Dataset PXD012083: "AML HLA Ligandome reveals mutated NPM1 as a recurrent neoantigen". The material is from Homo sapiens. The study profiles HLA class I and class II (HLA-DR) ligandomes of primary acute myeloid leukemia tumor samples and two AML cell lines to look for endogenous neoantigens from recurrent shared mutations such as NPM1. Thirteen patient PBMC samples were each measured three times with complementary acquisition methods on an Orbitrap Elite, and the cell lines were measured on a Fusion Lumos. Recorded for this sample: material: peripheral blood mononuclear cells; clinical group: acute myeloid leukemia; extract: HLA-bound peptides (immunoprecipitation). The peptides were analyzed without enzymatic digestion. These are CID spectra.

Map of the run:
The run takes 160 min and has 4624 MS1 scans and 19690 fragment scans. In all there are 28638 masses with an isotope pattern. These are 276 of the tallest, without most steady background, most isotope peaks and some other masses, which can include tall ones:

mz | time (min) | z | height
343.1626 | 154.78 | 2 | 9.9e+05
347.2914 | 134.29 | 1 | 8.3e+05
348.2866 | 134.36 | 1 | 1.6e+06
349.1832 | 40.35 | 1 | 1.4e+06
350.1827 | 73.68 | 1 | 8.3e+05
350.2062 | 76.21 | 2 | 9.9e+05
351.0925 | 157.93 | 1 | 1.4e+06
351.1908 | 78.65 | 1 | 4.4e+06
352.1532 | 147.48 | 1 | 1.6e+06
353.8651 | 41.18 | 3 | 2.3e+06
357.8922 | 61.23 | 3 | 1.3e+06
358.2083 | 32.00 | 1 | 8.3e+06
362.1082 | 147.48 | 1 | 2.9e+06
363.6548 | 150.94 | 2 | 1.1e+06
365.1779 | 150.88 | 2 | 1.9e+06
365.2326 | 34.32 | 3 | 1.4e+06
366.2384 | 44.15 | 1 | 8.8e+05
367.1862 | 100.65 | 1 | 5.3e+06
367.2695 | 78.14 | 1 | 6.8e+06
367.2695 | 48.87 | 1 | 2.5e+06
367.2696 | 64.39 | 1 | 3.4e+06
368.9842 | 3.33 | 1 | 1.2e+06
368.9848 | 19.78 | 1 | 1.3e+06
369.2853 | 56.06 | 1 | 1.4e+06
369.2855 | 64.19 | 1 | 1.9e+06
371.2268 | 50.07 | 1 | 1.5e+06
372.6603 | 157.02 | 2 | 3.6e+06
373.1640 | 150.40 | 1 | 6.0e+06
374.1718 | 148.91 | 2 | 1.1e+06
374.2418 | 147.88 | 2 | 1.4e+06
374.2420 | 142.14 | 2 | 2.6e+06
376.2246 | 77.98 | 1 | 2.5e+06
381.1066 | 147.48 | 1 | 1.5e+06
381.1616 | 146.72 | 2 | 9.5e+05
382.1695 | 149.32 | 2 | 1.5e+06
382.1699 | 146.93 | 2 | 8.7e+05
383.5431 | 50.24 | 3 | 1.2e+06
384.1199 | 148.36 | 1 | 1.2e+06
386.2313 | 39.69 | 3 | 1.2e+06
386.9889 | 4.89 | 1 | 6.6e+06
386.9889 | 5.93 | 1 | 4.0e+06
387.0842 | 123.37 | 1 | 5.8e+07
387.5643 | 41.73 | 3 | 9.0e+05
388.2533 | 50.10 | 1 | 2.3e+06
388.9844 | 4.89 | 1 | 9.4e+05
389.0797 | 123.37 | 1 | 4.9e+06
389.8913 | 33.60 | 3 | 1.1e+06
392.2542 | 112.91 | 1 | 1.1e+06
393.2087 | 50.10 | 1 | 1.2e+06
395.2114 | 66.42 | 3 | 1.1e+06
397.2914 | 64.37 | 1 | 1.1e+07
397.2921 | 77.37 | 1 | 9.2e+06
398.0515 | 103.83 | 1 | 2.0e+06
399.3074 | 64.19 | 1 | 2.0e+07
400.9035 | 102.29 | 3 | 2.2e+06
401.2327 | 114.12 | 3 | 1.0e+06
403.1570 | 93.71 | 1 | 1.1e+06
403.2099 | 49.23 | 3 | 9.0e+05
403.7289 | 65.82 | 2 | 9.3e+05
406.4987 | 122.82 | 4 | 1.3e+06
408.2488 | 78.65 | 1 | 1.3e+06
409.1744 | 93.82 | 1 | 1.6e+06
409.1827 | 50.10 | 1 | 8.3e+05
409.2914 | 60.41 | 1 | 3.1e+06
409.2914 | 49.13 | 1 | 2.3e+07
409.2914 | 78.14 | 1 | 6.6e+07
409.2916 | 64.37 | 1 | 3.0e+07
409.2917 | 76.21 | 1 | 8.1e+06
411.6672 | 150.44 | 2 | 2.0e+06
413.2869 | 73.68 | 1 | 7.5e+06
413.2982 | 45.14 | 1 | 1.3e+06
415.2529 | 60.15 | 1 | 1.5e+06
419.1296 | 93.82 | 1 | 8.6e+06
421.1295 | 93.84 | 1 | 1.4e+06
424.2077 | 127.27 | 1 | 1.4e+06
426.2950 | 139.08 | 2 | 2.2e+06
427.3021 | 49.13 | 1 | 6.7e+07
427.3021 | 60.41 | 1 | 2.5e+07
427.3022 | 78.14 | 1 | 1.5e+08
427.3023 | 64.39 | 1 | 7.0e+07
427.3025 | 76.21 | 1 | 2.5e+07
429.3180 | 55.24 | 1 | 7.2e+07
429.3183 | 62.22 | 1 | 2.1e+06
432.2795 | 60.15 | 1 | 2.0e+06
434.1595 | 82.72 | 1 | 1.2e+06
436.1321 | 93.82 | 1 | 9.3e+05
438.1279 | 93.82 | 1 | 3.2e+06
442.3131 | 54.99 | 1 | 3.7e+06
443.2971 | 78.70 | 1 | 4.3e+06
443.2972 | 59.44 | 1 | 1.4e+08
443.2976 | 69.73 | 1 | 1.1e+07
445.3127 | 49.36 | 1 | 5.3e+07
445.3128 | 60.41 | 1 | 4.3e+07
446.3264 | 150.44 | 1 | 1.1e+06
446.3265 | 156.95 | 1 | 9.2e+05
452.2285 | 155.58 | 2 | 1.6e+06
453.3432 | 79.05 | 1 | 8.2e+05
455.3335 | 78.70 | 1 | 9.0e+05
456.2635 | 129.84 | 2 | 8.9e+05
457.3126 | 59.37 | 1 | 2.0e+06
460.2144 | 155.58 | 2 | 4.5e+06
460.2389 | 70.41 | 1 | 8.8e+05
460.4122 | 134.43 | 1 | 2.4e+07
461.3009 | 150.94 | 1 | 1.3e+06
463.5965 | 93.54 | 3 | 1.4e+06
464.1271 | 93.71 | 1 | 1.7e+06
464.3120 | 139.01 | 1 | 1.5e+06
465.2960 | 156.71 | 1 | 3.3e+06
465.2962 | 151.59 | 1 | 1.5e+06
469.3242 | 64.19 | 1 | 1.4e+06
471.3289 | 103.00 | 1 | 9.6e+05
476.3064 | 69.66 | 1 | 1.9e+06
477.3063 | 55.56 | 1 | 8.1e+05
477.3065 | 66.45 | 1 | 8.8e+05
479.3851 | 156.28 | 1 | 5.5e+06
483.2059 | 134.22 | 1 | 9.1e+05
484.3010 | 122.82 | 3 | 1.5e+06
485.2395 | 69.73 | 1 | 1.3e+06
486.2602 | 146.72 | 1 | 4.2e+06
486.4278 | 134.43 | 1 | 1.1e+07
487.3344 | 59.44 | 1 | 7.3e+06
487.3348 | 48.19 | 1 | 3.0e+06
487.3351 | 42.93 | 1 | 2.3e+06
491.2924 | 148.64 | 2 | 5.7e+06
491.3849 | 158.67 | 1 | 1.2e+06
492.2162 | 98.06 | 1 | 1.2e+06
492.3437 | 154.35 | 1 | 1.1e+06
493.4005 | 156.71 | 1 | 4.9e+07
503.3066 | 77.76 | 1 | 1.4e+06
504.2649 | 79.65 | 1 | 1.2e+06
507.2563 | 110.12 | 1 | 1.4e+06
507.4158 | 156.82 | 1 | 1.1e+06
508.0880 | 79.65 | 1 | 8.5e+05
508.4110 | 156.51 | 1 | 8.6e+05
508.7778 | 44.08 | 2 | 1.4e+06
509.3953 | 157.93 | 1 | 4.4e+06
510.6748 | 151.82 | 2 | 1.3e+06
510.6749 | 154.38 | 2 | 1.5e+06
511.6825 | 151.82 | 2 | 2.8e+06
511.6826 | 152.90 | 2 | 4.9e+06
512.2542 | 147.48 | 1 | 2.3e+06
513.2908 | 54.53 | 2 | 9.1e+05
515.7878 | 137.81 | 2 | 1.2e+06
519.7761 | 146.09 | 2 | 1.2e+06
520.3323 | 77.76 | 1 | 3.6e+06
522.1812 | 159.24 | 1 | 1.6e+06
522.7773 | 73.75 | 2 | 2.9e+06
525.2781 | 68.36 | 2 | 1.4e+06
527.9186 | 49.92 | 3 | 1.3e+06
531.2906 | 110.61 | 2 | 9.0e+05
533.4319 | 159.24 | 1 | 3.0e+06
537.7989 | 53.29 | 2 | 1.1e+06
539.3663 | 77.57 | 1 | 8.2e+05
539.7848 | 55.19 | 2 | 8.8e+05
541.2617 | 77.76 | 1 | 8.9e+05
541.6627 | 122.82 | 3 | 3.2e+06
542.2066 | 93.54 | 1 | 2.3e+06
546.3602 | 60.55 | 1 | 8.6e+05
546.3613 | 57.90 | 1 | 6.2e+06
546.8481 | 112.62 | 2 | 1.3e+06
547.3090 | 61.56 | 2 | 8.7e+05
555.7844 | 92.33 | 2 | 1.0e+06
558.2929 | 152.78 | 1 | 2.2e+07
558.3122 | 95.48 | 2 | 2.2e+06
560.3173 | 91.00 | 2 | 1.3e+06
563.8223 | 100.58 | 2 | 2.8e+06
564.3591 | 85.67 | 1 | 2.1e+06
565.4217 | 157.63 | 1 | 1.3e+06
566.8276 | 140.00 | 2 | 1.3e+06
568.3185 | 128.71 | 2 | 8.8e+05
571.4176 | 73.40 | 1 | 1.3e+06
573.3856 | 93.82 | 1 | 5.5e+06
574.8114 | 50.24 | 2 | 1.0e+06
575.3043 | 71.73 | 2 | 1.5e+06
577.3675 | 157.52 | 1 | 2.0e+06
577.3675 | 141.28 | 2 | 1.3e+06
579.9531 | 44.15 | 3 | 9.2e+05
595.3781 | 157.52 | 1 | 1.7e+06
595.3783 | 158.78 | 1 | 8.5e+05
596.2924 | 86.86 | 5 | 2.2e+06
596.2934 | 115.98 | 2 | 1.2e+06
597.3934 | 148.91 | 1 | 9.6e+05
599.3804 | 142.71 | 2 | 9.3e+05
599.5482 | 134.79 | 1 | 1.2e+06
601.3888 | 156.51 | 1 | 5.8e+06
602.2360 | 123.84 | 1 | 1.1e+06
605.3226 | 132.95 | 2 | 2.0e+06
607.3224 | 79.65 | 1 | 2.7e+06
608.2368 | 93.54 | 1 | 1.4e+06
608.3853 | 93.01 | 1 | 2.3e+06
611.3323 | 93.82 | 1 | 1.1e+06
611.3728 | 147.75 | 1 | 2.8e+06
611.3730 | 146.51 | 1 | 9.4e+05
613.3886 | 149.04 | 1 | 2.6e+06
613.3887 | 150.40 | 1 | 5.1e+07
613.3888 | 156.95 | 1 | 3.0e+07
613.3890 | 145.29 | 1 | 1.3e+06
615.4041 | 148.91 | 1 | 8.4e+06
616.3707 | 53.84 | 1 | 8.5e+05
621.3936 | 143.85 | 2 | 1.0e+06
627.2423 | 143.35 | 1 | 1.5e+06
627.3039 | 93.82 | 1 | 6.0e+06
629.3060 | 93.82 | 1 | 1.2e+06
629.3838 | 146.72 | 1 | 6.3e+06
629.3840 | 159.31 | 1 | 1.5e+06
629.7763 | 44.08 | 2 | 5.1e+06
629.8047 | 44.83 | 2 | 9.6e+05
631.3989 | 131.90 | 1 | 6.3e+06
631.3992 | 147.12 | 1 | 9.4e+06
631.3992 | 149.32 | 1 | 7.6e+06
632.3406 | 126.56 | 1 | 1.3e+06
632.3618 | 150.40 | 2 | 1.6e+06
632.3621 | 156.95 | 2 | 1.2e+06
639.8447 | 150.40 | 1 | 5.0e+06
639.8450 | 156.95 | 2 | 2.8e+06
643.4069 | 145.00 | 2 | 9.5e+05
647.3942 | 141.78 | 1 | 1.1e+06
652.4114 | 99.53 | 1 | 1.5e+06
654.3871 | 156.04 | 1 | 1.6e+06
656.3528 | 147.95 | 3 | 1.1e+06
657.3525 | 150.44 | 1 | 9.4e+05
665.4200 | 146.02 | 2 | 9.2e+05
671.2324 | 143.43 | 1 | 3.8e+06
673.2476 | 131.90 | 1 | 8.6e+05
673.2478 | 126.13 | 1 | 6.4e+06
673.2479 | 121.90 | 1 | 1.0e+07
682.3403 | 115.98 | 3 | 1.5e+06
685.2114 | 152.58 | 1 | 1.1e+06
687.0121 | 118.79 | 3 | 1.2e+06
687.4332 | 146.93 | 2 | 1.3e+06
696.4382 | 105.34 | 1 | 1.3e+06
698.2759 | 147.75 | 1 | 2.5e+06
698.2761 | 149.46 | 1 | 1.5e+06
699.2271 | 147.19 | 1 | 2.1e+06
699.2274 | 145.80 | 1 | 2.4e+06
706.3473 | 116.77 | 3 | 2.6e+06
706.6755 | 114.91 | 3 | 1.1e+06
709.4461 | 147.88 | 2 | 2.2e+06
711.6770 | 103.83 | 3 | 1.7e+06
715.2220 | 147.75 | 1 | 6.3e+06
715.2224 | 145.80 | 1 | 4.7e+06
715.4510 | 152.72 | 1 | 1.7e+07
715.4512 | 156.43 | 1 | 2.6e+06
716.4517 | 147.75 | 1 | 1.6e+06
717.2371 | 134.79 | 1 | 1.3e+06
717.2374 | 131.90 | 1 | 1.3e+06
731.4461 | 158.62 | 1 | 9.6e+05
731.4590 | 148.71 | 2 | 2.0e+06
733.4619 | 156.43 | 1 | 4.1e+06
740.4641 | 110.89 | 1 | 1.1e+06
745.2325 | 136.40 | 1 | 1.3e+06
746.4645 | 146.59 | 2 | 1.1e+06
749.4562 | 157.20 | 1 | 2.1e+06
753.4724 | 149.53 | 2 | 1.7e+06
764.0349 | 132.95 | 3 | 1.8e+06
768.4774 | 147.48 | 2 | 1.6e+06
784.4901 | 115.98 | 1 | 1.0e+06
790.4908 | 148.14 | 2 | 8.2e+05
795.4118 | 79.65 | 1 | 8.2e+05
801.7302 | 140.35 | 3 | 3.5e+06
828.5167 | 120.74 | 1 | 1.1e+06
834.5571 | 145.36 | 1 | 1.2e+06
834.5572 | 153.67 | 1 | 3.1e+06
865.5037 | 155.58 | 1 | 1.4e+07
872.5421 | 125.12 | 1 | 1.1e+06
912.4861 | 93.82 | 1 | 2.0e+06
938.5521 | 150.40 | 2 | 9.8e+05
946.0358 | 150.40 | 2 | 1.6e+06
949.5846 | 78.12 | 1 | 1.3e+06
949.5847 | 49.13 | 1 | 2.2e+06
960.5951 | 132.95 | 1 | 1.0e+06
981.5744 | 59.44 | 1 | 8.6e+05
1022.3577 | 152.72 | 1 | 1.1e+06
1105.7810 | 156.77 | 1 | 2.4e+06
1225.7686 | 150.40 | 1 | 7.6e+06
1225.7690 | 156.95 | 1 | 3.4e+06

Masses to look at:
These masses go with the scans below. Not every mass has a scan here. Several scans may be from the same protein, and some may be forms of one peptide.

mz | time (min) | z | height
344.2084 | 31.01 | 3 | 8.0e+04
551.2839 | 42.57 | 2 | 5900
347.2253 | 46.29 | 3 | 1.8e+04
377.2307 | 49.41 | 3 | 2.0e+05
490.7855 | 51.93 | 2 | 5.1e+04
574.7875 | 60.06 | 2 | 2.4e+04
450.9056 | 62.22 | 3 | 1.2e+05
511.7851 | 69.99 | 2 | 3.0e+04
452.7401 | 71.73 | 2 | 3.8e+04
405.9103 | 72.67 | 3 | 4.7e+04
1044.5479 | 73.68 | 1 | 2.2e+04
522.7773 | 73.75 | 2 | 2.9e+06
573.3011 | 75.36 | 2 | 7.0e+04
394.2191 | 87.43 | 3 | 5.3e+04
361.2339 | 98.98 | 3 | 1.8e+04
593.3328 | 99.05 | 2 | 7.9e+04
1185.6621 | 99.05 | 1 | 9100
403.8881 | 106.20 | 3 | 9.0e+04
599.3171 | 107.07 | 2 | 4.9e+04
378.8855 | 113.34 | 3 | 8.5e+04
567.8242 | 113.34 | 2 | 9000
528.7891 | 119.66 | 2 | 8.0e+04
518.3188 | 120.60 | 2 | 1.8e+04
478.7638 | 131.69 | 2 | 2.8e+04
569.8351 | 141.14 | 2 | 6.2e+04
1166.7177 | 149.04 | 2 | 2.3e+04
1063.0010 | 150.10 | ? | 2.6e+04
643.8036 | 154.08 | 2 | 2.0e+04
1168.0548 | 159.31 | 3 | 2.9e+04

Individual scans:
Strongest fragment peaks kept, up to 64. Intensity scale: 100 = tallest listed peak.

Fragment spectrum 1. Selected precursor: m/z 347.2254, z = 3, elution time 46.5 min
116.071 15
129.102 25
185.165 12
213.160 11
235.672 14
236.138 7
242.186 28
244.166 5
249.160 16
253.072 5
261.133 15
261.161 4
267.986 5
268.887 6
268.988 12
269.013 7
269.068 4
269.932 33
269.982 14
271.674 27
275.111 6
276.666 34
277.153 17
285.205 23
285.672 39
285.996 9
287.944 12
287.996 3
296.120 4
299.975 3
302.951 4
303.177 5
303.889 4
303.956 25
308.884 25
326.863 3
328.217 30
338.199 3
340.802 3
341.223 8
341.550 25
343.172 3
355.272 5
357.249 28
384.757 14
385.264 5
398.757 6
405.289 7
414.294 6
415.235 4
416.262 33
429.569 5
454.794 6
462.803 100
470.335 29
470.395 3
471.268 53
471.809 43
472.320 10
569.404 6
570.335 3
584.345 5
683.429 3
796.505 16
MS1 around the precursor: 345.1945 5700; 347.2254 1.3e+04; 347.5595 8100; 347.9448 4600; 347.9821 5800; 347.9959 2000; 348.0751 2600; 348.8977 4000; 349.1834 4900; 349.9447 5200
Peak assignments: y1+ (116.071); y2+ (244.166); y3+ (357.249); y4+ (470.335); y4++ (235.672); y5+ (569.404); y5++ (285.205); y8+++ (308.884); b3+ (343.172); b4+ (471.268); b4++ (236.138); b5+ (570.335); b5++ (285.672); b7+ (796.505); b7++ (398.757); b8++ (462.803); b5-H2O++ (276.666); parent-H2O+++ (341.223); parent-NH3+++ (341.550); int VI-CO (185.165); int VI (213.160); int LK (242.186); int ILK (355.272)
Potential peptides:
  DRAKVILKP, near certain
Source protein: Pre-mRNA-processing-splicing factor 8 (PRPF8, Q6P2Q9)

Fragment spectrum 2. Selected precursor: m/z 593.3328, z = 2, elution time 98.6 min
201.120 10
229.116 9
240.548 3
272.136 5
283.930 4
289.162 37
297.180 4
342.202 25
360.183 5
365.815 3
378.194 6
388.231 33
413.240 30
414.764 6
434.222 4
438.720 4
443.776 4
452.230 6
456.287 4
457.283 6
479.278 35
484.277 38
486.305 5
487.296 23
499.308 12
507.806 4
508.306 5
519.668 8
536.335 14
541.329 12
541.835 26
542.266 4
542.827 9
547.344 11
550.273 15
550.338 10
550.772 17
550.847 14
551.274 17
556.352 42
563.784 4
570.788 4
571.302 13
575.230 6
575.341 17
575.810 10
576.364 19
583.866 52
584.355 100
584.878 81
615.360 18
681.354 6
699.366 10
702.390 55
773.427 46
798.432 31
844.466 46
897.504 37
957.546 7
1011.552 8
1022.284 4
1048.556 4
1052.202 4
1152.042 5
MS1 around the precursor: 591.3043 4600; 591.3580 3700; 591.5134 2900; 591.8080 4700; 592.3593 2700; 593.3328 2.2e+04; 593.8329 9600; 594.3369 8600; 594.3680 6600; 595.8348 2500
Peak assignments: y2+ (289.162); y3+ (388.231); y4+ (487.296); y5+ (615.360); y6+ (702.390); y7+ (773.427); y8+ (844.466); y9+ (957.546); y9++ (479.278); b2+ (229.116); b3+ (342.202); b4+ (413.240); b5+ (484.277); b6+ (571.302); b7+ (699.366); b8+ (798.432); b9+ (897.504); b10+ (1011.552); y2-NH3+ (272.136); b7-H2O+ (681.354); a2+ (201.120)
Potential peptides:
  DLLAASQVVNR, near certain
Source protein: Nuclear pore complex protein Nup93 (NUP93, Q8N1F7)

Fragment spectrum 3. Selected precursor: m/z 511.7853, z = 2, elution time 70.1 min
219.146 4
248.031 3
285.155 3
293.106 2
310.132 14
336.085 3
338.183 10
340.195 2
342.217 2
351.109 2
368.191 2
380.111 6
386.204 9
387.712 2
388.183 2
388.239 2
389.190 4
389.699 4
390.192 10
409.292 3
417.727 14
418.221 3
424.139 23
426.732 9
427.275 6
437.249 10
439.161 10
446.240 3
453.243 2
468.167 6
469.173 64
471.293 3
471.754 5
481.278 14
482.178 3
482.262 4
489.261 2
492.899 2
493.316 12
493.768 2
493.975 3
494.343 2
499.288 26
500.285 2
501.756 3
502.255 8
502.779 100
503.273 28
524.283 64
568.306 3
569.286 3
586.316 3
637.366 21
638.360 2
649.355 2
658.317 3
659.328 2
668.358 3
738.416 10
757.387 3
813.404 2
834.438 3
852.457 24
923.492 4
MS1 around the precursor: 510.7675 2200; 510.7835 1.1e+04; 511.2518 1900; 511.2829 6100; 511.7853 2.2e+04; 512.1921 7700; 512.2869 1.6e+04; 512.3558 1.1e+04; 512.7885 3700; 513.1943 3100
Peak assignments: y2+ (338.183); y3+ (437.249); y4+ (524.283); y5+ (637.366); y6+ (738.416); y7+ (852.457); y7++ (426.732); y8+ (923.492); b3+ (285.155); b4+ (386.204); b5+ (499.288); b6+ (586.316); y7-H2O+ (834.438); y7-H2O++ (417.727); y7-NH3++ (418.221); y8-H2O++ (453.243); b4-H2O+ (368.191); b5-H2O+ (481.278); b5-NH3+ (482.262); b6-H2O+ (568.306); b6-NH3+ (569.286); b7-NH3+ (668.358); a5+ (471.293); parent-H2O++ (502.779); parent-NH3++ (503.273)
Potential peptides:
  VANTLSVYR, near certain
Source protein: GPI-anchor transamidase (PIGK, Q92643)

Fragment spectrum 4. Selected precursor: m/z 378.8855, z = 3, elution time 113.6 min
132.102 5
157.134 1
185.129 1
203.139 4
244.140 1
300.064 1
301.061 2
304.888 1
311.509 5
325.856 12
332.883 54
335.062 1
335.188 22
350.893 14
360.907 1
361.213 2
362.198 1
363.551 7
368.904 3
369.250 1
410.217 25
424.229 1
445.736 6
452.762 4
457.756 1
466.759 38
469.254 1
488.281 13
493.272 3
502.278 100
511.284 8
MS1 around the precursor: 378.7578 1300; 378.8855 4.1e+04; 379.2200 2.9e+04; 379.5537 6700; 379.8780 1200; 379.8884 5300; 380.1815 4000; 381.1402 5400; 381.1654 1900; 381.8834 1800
Peak assignments: y1+ (132.102); y2+ (203.139); b2+ (244.140); b6++ (410.217); b7++ (466.759); b8++ (502.278); y2-H2O+ (185.129); b7-H2O++ (457.756); b8-H2O++ (493.272); int FHLA (469.254)
Potential peptides:
  SRYKFHLAL, near certain
Source protein: GDP-fucose protein O-fucosyltransferase 4 (FUT11, Q495W5)

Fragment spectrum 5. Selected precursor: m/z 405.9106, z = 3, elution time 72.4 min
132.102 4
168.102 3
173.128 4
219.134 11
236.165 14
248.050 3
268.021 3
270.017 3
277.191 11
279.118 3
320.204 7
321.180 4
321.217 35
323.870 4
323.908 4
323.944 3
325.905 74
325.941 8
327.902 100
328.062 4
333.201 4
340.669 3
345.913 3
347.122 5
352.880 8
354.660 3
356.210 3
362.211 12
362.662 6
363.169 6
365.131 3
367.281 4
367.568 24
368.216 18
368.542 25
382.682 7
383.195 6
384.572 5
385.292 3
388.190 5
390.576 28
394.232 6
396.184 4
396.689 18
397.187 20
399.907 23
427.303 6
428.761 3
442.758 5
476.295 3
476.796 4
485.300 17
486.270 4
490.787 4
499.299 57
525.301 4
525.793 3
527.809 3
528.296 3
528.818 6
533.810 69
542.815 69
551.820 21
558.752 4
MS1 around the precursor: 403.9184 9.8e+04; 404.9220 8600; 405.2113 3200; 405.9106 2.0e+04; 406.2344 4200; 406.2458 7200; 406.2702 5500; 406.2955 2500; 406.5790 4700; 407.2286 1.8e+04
Peak assignments: y1+ (132.102); y2+ (219.134); y9+++ (367.568); b7++ (442.758); b8++ (499.299); b9++ (542.815); b8-NH3++ (490.787); b9-H2O++ (533.810); parent-H2O+++ (399.907)
Potential peptides:
  DRQKSRILSL, very likely
Source protein: U3 small nucleolar RNA-associated protein 4 homolog (UTP4, Q969X6)

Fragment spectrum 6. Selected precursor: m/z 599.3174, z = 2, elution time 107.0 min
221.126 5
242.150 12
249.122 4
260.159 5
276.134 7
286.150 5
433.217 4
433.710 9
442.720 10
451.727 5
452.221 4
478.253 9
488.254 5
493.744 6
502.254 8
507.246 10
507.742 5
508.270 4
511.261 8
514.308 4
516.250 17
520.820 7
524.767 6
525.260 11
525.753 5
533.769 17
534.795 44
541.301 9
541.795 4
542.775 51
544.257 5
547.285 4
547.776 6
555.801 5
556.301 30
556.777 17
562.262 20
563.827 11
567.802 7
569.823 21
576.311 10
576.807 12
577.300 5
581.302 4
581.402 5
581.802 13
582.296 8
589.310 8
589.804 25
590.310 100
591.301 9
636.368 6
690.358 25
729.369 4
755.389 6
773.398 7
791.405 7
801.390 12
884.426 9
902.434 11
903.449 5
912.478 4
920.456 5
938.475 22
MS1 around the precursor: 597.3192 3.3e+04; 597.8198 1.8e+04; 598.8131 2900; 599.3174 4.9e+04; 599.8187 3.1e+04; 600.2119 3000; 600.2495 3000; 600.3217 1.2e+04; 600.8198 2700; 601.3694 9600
Peak assignments: y2+ (260.159); y4+ (508.270); y5+ (636.368); y7+ (912.478); y8++ (534.795); b2+ (286.150); b3+ (433.217); b4+ (562.262); b5+ (690.358); b6+ (791.405); b7+ (938.475); b8++ (533.769); y2-H2O+ (242.150); b4-H2O+ (544.257); b6-H2O+ (773.398); b7-H2O+ (920.456); b8-H2O++ (524.767); b8-NH3++ (525.260); parent-H2O++ (590.310)
Potential peptides:
  ERFEKTFQL, near certain
Source protein: Mannosyl-oligosaccharide glucosidase (MOGS, Q13724)

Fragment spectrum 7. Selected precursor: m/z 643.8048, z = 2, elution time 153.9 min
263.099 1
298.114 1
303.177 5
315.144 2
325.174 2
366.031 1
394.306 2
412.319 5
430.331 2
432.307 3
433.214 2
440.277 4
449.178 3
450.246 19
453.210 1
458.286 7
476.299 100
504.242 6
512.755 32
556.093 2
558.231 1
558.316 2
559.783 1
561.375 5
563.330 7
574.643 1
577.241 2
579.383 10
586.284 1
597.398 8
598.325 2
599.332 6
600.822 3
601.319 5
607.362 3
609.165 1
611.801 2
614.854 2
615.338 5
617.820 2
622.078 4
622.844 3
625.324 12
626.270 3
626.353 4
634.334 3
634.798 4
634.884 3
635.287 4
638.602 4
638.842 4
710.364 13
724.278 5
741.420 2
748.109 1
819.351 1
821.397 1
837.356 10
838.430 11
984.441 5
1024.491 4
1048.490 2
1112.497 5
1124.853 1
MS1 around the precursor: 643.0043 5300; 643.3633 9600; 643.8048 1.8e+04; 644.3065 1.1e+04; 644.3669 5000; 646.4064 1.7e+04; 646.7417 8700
Peak assignments: y2+ (303.177); y3+ (450.246); y4+ (563.330); y5+ (710.364); y6+ (838.430); y7+ (1024.491); y7++ (512.755); y8++ (586.284); b2+ (263.099); b3+ (449.178); b4+ (577.241); b5+ (724.278); b6+ (837.356); b7+ (984.441); b8+ (1112.497); y3-NH3+ (433.214); y6-NH3+ (821.397); y7-NH3++ (504.242); b6-H2O+ (819.351); b8-CH4SO+ (1048.490); parent-CH4SO++ (611.801); parent-H2O++ (634.798); parent-NH3++ (635.287)
Potential peptides:
  DFWQM[Oxidation]IFQR, near certain
Source protein: Receptor-type tyrosine-protein phosphatase C (PTPRC, P08575)

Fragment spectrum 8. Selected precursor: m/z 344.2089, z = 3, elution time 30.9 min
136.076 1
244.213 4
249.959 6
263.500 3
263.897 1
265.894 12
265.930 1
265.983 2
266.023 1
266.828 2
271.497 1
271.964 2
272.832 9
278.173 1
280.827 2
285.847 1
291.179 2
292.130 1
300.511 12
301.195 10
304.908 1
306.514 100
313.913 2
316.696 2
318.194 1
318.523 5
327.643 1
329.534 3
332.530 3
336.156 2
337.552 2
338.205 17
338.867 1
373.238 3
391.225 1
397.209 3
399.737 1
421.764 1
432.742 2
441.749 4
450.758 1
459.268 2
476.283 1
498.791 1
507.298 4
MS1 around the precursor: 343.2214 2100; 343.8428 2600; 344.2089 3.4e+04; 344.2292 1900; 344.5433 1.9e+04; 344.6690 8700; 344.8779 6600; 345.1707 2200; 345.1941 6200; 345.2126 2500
Peak assignments: y4+ (476.283); y5++ (316.696); y6++ (373.238); y7+++ (301.195); b4++ (278.173); b6++ (399.737); b6-NH3++ (391.225); b7-NH3++ (441.749); parent-H2O+++ (338.205)
Potential peptides:
  ERLRSRTL, very likely
Source protein: Nuclear pore complex protein Nup93 (NUP93, Q8N1F7)

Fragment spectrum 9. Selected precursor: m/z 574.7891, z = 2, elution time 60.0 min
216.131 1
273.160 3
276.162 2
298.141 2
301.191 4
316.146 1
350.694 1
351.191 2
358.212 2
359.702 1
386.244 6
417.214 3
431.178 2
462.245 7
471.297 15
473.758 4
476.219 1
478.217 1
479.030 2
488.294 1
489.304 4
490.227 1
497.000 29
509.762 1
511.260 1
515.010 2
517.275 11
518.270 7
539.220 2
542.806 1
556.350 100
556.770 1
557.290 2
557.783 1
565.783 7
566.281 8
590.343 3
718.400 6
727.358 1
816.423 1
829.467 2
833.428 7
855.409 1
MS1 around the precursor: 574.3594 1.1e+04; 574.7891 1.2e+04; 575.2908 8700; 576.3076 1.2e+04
Peak assignments: y2+ (276.162); y3+ (462.245); y4+ (590.343); y5+ (718.400); y5++ (359.702); y6+ (833.428); y6++ (417.214); y7++ (473.758); y8++ (517.275); b3+ (316.146); b4+ (431.178); y5-H2O++ (350.694); y5-NH3++ (351.191); b3-H2O+ (298.141); b7-H2O+ (855.409); parent-H2O++ (565.783); parent-NH3++ (566.281)
Potential peptides:
  DSIDQKWTR, near certain
Source protein: 1-phosphatidylinositol 4,5-bisphosphate phosphodiesterase gamma-2 (PLCG2, P16885)

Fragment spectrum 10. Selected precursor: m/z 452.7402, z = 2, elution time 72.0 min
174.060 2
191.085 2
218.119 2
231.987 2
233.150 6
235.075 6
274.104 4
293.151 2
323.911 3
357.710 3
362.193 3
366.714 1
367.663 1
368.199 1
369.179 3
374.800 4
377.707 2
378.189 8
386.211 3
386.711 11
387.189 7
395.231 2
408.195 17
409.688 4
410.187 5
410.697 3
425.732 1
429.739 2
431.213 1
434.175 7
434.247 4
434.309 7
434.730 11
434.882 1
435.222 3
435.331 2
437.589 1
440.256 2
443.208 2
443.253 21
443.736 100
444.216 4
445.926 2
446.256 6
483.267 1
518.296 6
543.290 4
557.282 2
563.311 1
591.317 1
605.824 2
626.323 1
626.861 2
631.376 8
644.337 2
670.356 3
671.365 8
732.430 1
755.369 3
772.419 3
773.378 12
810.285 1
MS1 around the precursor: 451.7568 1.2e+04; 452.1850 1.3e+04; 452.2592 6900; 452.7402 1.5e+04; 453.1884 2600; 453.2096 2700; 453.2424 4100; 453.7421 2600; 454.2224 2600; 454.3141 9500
Peak assignments: y3+ (362.193); y4+ (518.296); y5+ (631.376); y6+ (732.430); y6++ (366.714); y7++ (395.231); b3+ (274.104); b4+ (387.189); b5+ (543.290); b6+ (644.337); b7+ (773.378); y6-H2O++ (357.710); y7-NH3+ (772.419); y7-NH3++ (386.711); b4-H2O+ (369.179); b6-H2O+ (626.323); b7-H2O+ (755.369); b7-H2O++ (378.189); parent-H2O++ (443.736)
Potential peptides:
  DGTLRTEL, very likely

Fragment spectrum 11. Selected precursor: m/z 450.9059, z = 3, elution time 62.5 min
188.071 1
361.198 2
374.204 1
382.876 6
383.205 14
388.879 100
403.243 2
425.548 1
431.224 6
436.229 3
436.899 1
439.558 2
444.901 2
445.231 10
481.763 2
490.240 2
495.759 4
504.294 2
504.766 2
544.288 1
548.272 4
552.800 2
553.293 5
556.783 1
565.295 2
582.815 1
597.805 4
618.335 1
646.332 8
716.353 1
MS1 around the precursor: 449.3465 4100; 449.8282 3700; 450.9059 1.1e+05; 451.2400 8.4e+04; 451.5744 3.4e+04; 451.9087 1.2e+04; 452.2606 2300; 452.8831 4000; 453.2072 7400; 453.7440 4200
Peak assignments: y2+ (361.198); y3+ (490.240); y4+ (646.332); y8++ (548.272); y9++ (597.805); b3+ (403.243); b4+ (504.294); b5+ (618.335); b8++ (495.759); y5-NH3+ (716.353); b9-NH3++ (565.295); parent-H2O+++ (444.901); parent-NH3+++ (445.231)
Potential peptides:
  RVFTNSRERW, near certain
Source protein: Protein lyl-1 (LYL1, P12980)

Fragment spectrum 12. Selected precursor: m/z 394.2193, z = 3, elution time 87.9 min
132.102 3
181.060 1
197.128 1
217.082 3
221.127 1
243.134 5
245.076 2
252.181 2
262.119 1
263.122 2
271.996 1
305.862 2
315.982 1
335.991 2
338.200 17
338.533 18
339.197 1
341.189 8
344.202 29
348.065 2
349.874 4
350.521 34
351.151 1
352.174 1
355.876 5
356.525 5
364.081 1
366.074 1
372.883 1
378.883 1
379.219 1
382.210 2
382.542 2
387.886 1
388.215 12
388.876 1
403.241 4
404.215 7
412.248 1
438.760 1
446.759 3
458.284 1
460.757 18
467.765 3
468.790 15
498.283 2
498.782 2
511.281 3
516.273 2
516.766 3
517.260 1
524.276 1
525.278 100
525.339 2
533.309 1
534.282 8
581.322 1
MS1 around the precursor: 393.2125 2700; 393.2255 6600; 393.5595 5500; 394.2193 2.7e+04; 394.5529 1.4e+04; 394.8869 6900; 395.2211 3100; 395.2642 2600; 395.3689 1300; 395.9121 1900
Peak assignments: y1+ (132.102); y6++ (412.248); y7++ (468.790); y8++ (533.309); y8+++ (355.876); b2+ (245.076); b6++ (404.215); b7++ (460.757); b8++ (525.278); y2-H2O+ (243.134); y6-H2O++ (403.241); b8-H2O++ (516.273); b8-NH3++ (516.766); a2+ (217.082); parent-H2O+++ (388.215)
Potential peptides:
  DELRRHLEL, near certain
Source protein: N-alpha-acetyltransferase 10 (NAA10, P41227)

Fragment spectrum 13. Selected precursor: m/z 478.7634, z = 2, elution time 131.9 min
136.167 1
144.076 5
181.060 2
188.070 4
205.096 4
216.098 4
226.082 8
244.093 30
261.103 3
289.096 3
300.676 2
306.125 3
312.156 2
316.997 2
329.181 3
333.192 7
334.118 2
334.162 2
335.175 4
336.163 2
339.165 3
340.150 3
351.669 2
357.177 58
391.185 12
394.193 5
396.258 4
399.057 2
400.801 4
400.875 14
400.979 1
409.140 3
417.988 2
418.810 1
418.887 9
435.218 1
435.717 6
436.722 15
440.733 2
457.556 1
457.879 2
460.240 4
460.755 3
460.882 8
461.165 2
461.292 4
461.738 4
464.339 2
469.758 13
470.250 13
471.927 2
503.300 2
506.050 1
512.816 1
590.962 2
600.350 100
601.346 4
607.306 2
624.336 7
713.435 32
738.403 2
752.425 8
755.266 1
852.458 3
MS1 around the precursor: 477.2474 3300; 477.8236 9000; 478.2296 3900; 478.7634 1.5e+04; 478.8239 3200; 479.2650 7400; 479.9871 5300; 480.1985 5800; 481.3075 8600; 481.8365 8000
Peak assignments: y1+ (205.096); y2+ (333.192); y4+ (503.300); y5+ (600.350); y5++ (300.676); y6+ (713.435); b2+ (244.093); b3+ (357.177); b6+ (624.336); b7+ (752.425); b2-H2O+ (226.082); b3-H2O+ (339.165); b3-NH3+ (340.150); b6-NH3+ (607.306); a2+ (216.098); a3+ (329.181); parent-H2O++ (469.758); parent-NH3++ (470.250); int PGLK (396.258)
Potential peptides:
  NELPGLKW, near certain
Source protein: RNA cytosine C(5)-methyltransferase NSUN2 (NSUN2, Q08J23)

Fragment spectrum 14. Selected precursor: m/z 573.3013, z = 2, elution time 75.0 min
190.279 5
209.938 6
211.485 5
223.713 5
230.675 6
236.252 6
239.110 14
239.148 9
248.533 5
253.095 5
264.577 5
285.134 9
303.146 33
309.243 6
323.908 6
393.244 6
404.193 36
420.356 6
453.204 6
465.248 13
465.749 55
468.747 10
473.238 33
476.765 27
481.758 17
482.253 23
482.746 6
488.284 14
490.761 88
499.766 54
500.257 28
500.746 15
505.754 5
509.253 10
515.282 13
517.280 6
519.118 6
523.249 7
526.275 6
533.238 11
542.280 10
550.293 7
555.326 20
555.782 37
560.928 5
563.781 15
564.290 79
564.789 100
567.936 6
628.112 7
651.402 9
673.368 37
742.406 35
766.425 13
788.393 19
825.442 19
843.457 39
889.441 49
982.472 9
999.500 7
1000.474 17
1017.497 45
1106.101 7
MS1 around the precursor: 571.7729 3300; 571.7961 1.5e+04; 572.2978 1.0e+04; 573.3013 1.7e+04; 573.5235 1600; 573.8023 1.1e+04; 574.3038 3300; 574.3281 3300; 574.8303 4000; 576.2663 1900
Peak assignments: y2+ (303.146); y3+ (404.193); y4+ (517.280); y6+ (673.368); y7+ (788.393); y8+ (889.441); y9+ (1017.497); y9++ (509.253); b4+ (473.238); b7+ (742.406); b8+ (843.457); b9++ (490.761); y2-H2O+ (285.134); y9-H2O+ (999.500); y9-NH3+ (1000.474); y9-NH3++ (500.746); b2-H2O+ (239.148); b8-H2O+ (825.442); b9-H2O++ (481.758); b9-NH3++ (482.253); parent-H2O++ (564.290); parent-NH3++ (564.789)
Potential peptides:
  KQTDVGITHF, near certain
Source protein: Pre-mRNA-processing-splicing factor 8 (PRPF8, Q6P2Q9)

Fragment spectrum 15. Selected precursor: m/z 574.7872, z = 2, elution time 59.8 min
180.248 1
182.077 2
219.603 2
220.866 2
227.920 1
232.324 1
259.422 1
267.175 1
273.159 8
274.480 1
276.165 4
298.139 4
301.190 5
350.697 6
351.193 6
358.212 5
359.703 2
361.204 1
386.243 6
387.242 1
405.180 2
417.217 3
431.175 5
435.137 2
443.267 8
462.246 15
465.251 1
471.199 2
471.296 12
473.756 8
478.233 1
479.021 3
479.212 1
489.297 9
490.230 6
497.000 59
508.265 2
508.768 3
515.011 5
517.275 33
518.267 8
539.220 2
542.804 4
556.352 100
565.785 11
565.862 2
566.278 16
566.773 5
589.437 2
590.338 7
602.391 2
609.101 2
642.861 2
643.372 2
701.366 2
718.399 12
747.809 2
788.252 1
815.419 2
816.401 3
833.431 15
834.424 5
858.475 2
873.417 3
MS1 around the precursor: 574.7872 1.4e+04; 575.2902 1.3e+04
Same precursor as scan 9 and at about the same time. Shared peaks include that scan's y3+, y4+, y5+, y5++, y6+, y6++, y7++ and y8++.
Peak assignments: y2+ (276.165); y3+ (462.246); y4+ (590.338); y5+ (718.399); y5++ (359.703); y6+ (833.431); y6++ (417.217); y7++ (473.756); y8++ (517.275); b4+ (431.175); b7+ (873.417); y5-NH3+ (701.366); y5-H2O++ (350.697); y5-NH3++ (351.193); y6-H2O+ (815.419); y6-NH3+ (816.401); y7-NH3++ (465.251); y8-H2O++ (508.265); y8-NH3++ (508.768); b3-H2O+ (298.139); b8-NH3++ (479.212); parent-H2O++ (565.785); parent-NH3++ (566.278)
Potential peptides:
  DSIDQKWTR, near certain
Source protein: 1-phosphatidylinositol 4,5-bisphosphate phosphodiesterase gamma-2 (PLCG2, P16885)

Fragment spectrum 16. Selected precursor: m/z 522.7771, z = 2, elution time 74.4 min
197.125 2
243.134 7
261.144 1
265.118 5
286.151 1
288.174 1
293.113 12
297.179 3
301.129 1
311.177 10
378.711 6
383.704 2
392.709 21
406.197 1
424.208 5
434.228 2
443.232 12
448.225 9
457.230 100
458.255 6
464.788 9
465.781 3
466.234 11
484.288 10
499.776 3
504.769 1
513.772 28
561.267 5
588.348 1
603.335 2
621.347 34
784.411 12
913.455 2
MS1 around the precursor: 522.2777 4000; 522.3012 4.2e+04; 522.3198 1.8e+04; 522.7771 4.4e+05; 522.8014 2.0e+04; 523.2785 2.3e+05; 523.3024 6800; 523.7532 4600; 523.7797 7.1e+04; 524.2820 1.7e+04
Peak assignments: y2+ (261.144); y3+ (424.208); y4+ (561.267); y7++ (458.255); b2+ (286.151); b4+ (484.288); b5+ (621.347); b5++ (311.177); b6+ (784.411); b6++ (392.709); b7+ (913.455); b7++ (457.230); y2-H2O+ (243.134); y3-H2O+ (406.197); b5-H2O+ (603.335); b6-H2O++ (383.704); b7-H2O++ (448.225); parent-H2O++ (513.772); int YE-CO (265.118); int YE (293.113); int HY (301.129)
Potential peptides:
  ERVVHYEI, near certain
Source protein: NADH dehydrogenase [ubiquinone] 1 beta subcomplex subunit 8, mitochondrial (NDUFB8, O95169)

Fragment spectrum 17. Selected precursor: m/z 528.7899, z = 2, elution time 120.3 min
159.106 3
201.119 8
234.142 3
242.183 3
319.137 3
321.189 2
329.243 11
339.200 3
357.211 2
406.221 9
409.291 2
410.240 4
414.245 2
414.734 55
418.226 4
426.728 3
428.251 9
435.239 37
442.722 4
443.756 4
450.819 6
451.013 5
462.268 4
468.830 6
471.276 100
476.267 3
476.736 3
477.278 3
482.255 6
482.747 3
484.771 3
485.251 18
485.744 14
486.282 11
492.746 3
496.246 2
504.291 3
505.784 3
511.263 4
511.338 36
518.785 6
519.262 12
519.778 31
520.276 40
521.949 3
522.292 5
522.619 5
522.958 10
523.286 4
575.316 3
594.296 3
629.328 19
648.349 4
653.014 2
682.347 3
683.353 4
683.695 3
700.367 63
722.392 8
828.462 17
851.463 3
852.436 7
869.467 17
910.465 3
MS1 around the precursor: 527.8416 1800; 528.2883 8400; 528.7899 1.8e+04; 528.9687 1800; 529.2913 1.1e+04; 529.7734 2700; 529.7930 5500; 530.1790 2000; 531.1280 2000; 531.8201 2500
Peak assignments: y2+ (234.142); y4+ (482.255); y5+ (629.328); y6+ (700.367); y7+ (828.462); y7++ (414.734); y8++ (471.276); b3+ (357.211); b4+ (428.251); b5+ (575.316); b6+ (722.392); b8+ (910.465); y6-H2O+ (682.347); y7-NH3++ (406.221); y8-H2O++ (462.268); b3-H2O+ (339.200); b4-H2O+ (410.240); parent-H2O++ (519.778); parent-NH3++ (520.276)
Potential peptides:
  DLKAFFTSK, near certain
Source protein: Pre-mRNA-processing-splicing factor 8 (PRPF8, Q6P2Q9)

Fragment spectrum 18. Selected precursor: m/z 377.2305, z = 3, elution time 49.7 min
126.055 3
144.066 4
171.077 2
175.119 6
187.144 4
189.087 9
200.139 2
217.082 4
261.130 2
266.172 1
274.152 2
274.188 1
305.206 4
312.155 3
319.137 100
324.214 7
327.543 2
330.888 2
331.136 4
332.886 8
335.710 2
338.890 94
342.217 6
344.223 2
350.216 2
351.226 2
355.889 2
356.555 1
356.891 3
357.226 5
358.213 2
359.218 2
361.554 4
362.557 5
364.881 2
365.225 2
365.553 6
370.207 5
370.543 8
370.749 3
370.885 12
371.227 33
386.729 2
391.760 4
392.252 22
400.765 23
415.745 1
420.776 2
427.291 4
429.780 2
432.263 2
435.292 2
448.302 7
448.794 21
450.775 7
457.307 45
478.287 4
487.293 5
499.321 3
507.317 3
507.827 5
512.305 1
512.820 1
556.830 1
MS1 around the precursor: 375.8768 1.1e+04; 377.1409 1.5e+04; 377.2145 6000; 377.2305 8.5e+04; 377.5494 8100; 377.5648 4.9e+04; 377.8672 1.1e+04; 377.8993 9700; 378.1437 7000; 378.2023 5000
Peak assignments: y1+ (175.119); y4++ (266.172); y5++ (344.223); y6++ (400.765); y7++ (457.307); y7+++ (305.206); y8++ (507.827); y8+++ (338.890); b2+ (217.082); b8++ (478.287); y5-NH3++ (335.710); y6-H2O++ (391.760); y6-NH3++ (392.252); y7-H2O++ (448.302); y7-NH3++ (448.794); y8-NH3++ (499.321); b3-H2O+ (312.155); a2+ (189.087); parent-H2O+++ (371.227); int RVT (357.226)
Potential peptides:
  DTILRVTRR, near certain
Source protein: Deoxynucleotidyltransferase terminal-interacting protein 2 (DNTTIP2, Q5QJE6)

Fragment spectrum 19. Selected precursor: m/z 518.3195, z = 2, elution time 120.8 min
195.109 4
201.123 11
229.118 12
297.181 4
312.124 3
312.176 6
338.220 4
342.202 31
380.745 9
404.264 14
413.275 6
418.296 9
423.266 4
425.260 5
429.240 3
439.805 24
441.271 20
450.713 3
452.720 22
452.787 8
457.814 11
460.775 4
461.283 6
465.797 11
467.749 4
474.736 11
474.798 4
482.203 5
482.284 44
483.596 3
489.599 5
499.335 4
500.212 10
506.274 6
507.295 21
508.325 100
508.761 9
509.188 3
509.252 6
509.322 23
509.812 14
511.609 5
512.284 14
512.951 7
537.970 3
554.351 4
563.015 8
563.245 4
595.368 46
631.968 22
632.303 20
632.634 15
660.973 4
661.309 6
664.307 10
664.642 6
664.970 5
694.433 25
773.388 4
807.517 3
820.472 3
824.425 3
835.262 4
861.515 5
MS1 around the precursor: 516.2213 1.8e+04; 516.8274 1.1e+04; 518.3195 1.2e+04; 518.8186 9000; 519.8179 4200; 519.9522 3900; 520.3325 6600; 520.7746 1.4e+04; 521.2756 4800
Peak assignments: y2+ (312.176); y3+ (425.260); y4+ (482.284); y5+ (595.368); y6+ (694.433); y7+ (807.517); y7++ (404.264); b2+ (229.118); b3+ (342.202); b4+ (441.271); b5+ (554.351); b8+ (861.515); b4-H2O+ (423.266); a2+ (201.123); a4+ (413.275); parent-NH3++ (509.812)
Potential peptides:
  DLLVLGLHR, near certain
Source protein: Pre-mRNA-processing-splicing factor 8 (PRPF8, Q6P2Q9)

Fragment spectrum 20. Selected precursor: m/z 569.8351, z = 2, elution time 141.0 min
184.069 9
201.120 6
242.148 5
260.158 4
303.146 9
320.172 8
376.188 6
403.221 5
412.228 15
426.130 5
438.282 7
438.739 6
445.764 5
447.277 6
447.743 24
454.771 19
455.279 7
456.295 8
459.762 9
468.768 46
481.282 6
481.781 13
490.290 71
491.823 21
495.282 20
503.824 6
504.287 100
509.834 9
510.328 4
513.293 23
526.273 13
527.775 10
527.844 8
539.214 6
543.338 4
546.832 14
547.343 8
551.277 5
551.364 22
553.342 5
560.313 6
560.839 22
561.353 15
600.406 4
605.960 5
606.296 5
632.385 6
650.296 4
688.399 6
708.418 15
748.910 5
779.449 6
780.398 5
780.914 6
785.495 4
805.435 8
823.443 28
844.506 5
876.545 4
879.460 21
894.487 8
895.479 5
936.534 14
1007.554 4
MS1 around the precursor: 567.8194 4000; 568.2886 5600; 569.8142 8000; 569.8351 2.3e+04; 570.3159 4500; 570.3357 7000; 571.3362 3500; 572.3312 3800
Peak assignments: b2+ (320.172); b4+ (561.353); b5+ (708.418); b6+ (823.443); b6++ (412.228); b7+ (936.534); b7++ (468.768); b8+ (1007.554); b8++ (504.287); y5-H2O+ (560.313); b2-NH3+ (303.146); b4-H2O+ (543.338); b6-H2O+ (805.435); b6-H2O++ (403.221); b7-H2O++ (459.762); b8-H2O++ (495.282); parent-H2O++ (560.839); int LFD (376.188)
Potential peptides:
  YRKLFDLAL, near certain
Source protein: Cytoplasmic FMR1-interacting protein 1 (CYFIP1, Q7L576)

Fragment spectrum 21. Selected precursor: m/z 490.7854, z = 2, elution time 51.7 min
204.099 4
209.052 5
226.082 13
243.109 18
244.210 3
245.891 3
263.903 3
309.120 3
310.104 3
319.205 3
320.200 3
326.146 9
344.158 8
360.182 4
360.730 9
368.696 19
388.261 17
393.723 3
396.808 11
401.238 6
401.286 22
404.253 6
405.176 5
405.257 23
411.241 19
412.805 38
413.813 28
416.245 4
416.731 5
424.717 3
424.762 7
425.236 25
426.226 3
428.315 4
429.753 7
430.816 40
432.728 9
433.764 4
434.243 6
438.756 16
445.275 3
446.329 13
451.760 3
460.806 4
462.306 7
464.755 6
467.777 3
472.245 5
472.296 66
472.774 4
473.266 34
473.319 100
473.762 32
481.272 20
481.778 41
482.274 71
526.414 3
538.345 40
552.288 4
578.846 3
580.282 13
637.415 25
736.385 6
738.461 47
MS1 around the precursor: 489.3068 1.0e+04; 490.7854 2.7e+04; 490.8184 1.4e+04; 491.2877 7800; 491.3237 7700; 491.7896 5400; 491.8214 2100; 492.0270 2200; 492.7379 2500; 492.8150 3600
Peak assignments: y3+ (401.286); y4+ (538.345); y5+ (637.415); y6+ (738.461); y7++ (433.764); b2+ (243.109); b3+ (344.158); b5+ (580.282); b6+ (736.385); b6++ (368.696); b7++ (425.236); y6-H2O++ (360.730); y7-H2O++ (424.762); b2-NH3+ (226.082); b3-H2O+ (326.146); b6-NH3++ (360.182); a5+ (552.288); parent-H2O++ (481.778); parent-NH3++ (482.274)
Potential peptides:
  NQTVHRLL, near certain
Source protein: Nuclear pore complex protein Nup160 (NUP160, Q12769)

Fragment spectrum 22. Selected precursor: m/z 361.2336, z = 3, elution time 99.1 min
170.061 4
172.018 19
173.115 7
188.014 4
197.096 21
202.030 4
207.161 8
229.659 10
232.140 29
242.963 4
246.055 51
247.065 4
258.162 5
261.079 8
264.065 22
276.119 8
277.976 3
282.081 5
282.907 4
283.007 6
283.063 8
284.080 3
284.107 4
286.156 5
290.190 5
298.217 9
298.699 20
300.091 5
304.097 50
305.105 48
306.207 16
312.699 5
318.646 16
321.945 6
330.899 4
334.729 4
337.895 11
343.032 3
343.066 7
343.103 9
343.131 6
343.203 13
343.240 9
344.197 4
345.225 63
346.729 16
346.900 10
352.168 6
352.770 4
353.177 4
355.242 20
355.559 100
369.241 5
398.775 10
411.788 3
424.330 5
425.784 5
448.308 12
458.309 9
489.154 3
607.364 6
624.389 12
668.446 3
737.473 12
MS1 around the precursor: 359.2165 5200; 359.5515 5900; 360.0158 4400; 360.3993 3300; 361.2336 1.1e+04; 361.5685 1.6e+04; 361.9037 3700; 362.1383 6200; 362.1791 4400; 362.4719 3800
Peak assignments: y2+ (232.140); y3+ (345.225); y3++ (173.115); y4+ (458.309); y4++ (229.659); y6+ (668.446); y6++ (334.729); y7++ (398.775); y8++ (448.308); b2+ (286.156); b5+ (624.389); b5++ (312.699); b6+ (737.473); b6++ (369.241); b7++ (425.784); b5-NH3+ (607.364); a2+ (258.162); parent-NH3+++ (355.559)
Potential peptides:
  WVKPIIIGR, near certain
Source protein: Isocitrate dehydrogenase [NADP] cytoplasmic (IDH1, O75874)

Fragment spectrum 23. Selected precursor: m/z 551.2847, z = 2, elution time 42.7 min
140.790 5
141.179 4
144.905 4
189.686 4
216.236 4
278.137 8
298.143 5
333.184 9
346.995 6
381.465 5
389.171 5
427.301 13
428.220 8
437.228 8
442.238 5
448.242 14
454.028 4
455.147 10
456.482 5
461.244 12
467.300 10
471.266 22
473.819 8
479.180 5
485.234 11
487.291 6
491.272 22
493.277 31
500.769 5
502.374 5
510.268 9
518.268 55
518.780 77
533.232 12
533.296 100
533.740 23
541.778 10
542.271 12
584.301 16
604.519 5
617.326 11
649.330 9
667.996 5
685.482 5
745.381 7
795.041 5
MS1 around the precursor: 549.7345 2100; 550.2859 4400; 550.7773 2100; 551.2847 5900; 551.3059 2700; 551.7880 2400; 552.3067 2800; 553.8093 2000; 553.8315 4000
Peak assignments: y3+ (333.184); y5+ (461.244); y6+ (518.268); y7+ (617.326); y8+ (745.381); y9++ (437.228); b4+ (485.234); b5+ (584.301); y9-H2O++ (428.220); parent-H2O++ (542.271)
Potential peptides:
  DLQQVGGASAR, very likely
Source protein: Eukaryotic translation initiation factor 3 subunit F (EIF3F, O00303)

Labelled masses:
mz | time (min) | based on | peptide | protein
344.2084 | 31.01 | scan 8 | ERLRSRTL | NUP93
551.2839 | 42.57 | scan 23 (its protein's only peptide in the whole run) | DLQQVGGASAR | EIF3F (rests on one peptide)
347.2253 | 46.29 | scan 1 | DRAKVILKP | PRPF8
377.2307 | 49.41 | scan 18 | DTILRVTRR | DNTTIP2
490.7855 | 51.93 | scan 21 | NQTVHRLL | NUP160
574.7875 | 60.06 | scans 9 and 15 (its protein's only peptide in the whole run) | DSIDQKWTR | PLCG2 (rests on one peptide)
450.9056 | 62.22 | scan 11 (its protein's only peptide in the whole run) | RVFTNSRERW | LYL1 (rests on one peptide)
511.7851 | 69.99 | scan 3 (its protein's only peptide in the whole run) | VANTLSVYR | PIGK (rests on one peptide)
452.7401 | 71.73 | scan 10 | DGTLRTEL | -
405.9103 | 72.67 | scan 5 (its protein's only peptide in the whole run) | DRQKSRILSL | UTP4 (rests on one peptide)
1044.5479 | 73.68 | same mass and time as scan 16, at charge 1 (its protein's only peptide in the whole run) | ERVVHYEI | NDUFB8 (rests on one peptide)
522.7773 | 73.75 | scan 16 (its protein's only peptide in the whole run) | ERVVHYEI | NDUFB8 (rests on one peptide)
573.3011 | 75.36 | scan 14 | KQTDVGITHF | PRPF8
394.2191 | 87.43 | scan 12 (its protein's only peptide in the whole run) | DELRRHLEL | NAA10 (rests on one peptide)
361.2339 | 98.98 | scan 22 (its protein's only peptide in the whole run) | WVKPIIIGR | IDH1 (rests on one peptide)
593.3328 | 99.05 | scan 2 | DLLAASQVVNR | NUP93
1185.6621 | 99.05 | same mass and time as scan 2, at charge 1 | DLLAASQVVNR | NUP93
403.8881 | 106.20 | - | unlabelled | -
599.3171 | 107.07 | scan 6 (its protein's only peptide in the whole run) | ERFEKTFQL | MOGS (rests on one peptide)
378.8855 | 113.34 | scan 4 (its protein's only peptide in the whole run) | SRYKFHLAL | FUT11 (rests on one peptide)
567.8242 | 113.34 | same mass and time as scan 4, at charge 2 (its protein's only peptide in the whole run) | SRYKFHLAL | FUT11 (rests on one peptide)
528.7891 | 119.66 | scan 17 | DLKAFFTSK | PRPF8
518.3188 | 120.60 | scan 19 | DLLVLGLHR | PRPF8
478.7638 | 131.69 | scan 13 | NELPGLKW | NSUN2
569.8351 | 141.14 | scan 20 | YRKLFDLAL | CYFIP1
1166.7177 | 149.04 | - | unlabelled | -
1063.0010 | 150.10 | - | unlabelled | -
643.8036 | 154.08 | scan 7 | DFWQM[Oxidation]IFQR | PTPRC
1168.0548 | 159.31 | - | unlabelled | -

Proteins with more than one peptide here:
- Scans 1, 14, 17 and 19: 4 peptides of Pre-mRNA-processing-splicing factor 8 (PRPF8, Q6P2Q9). These scans cover residues 259-267, 1049-1057, 1344-1353 and 1948-1956 of its 2335 residues.
- Scans 2 and 8: 2 peptides of Nuclear pore complex protein Nup93 (NUP93, Q8N1F7). These scans cover residues 41-48 and 330-340 of its 819 residues.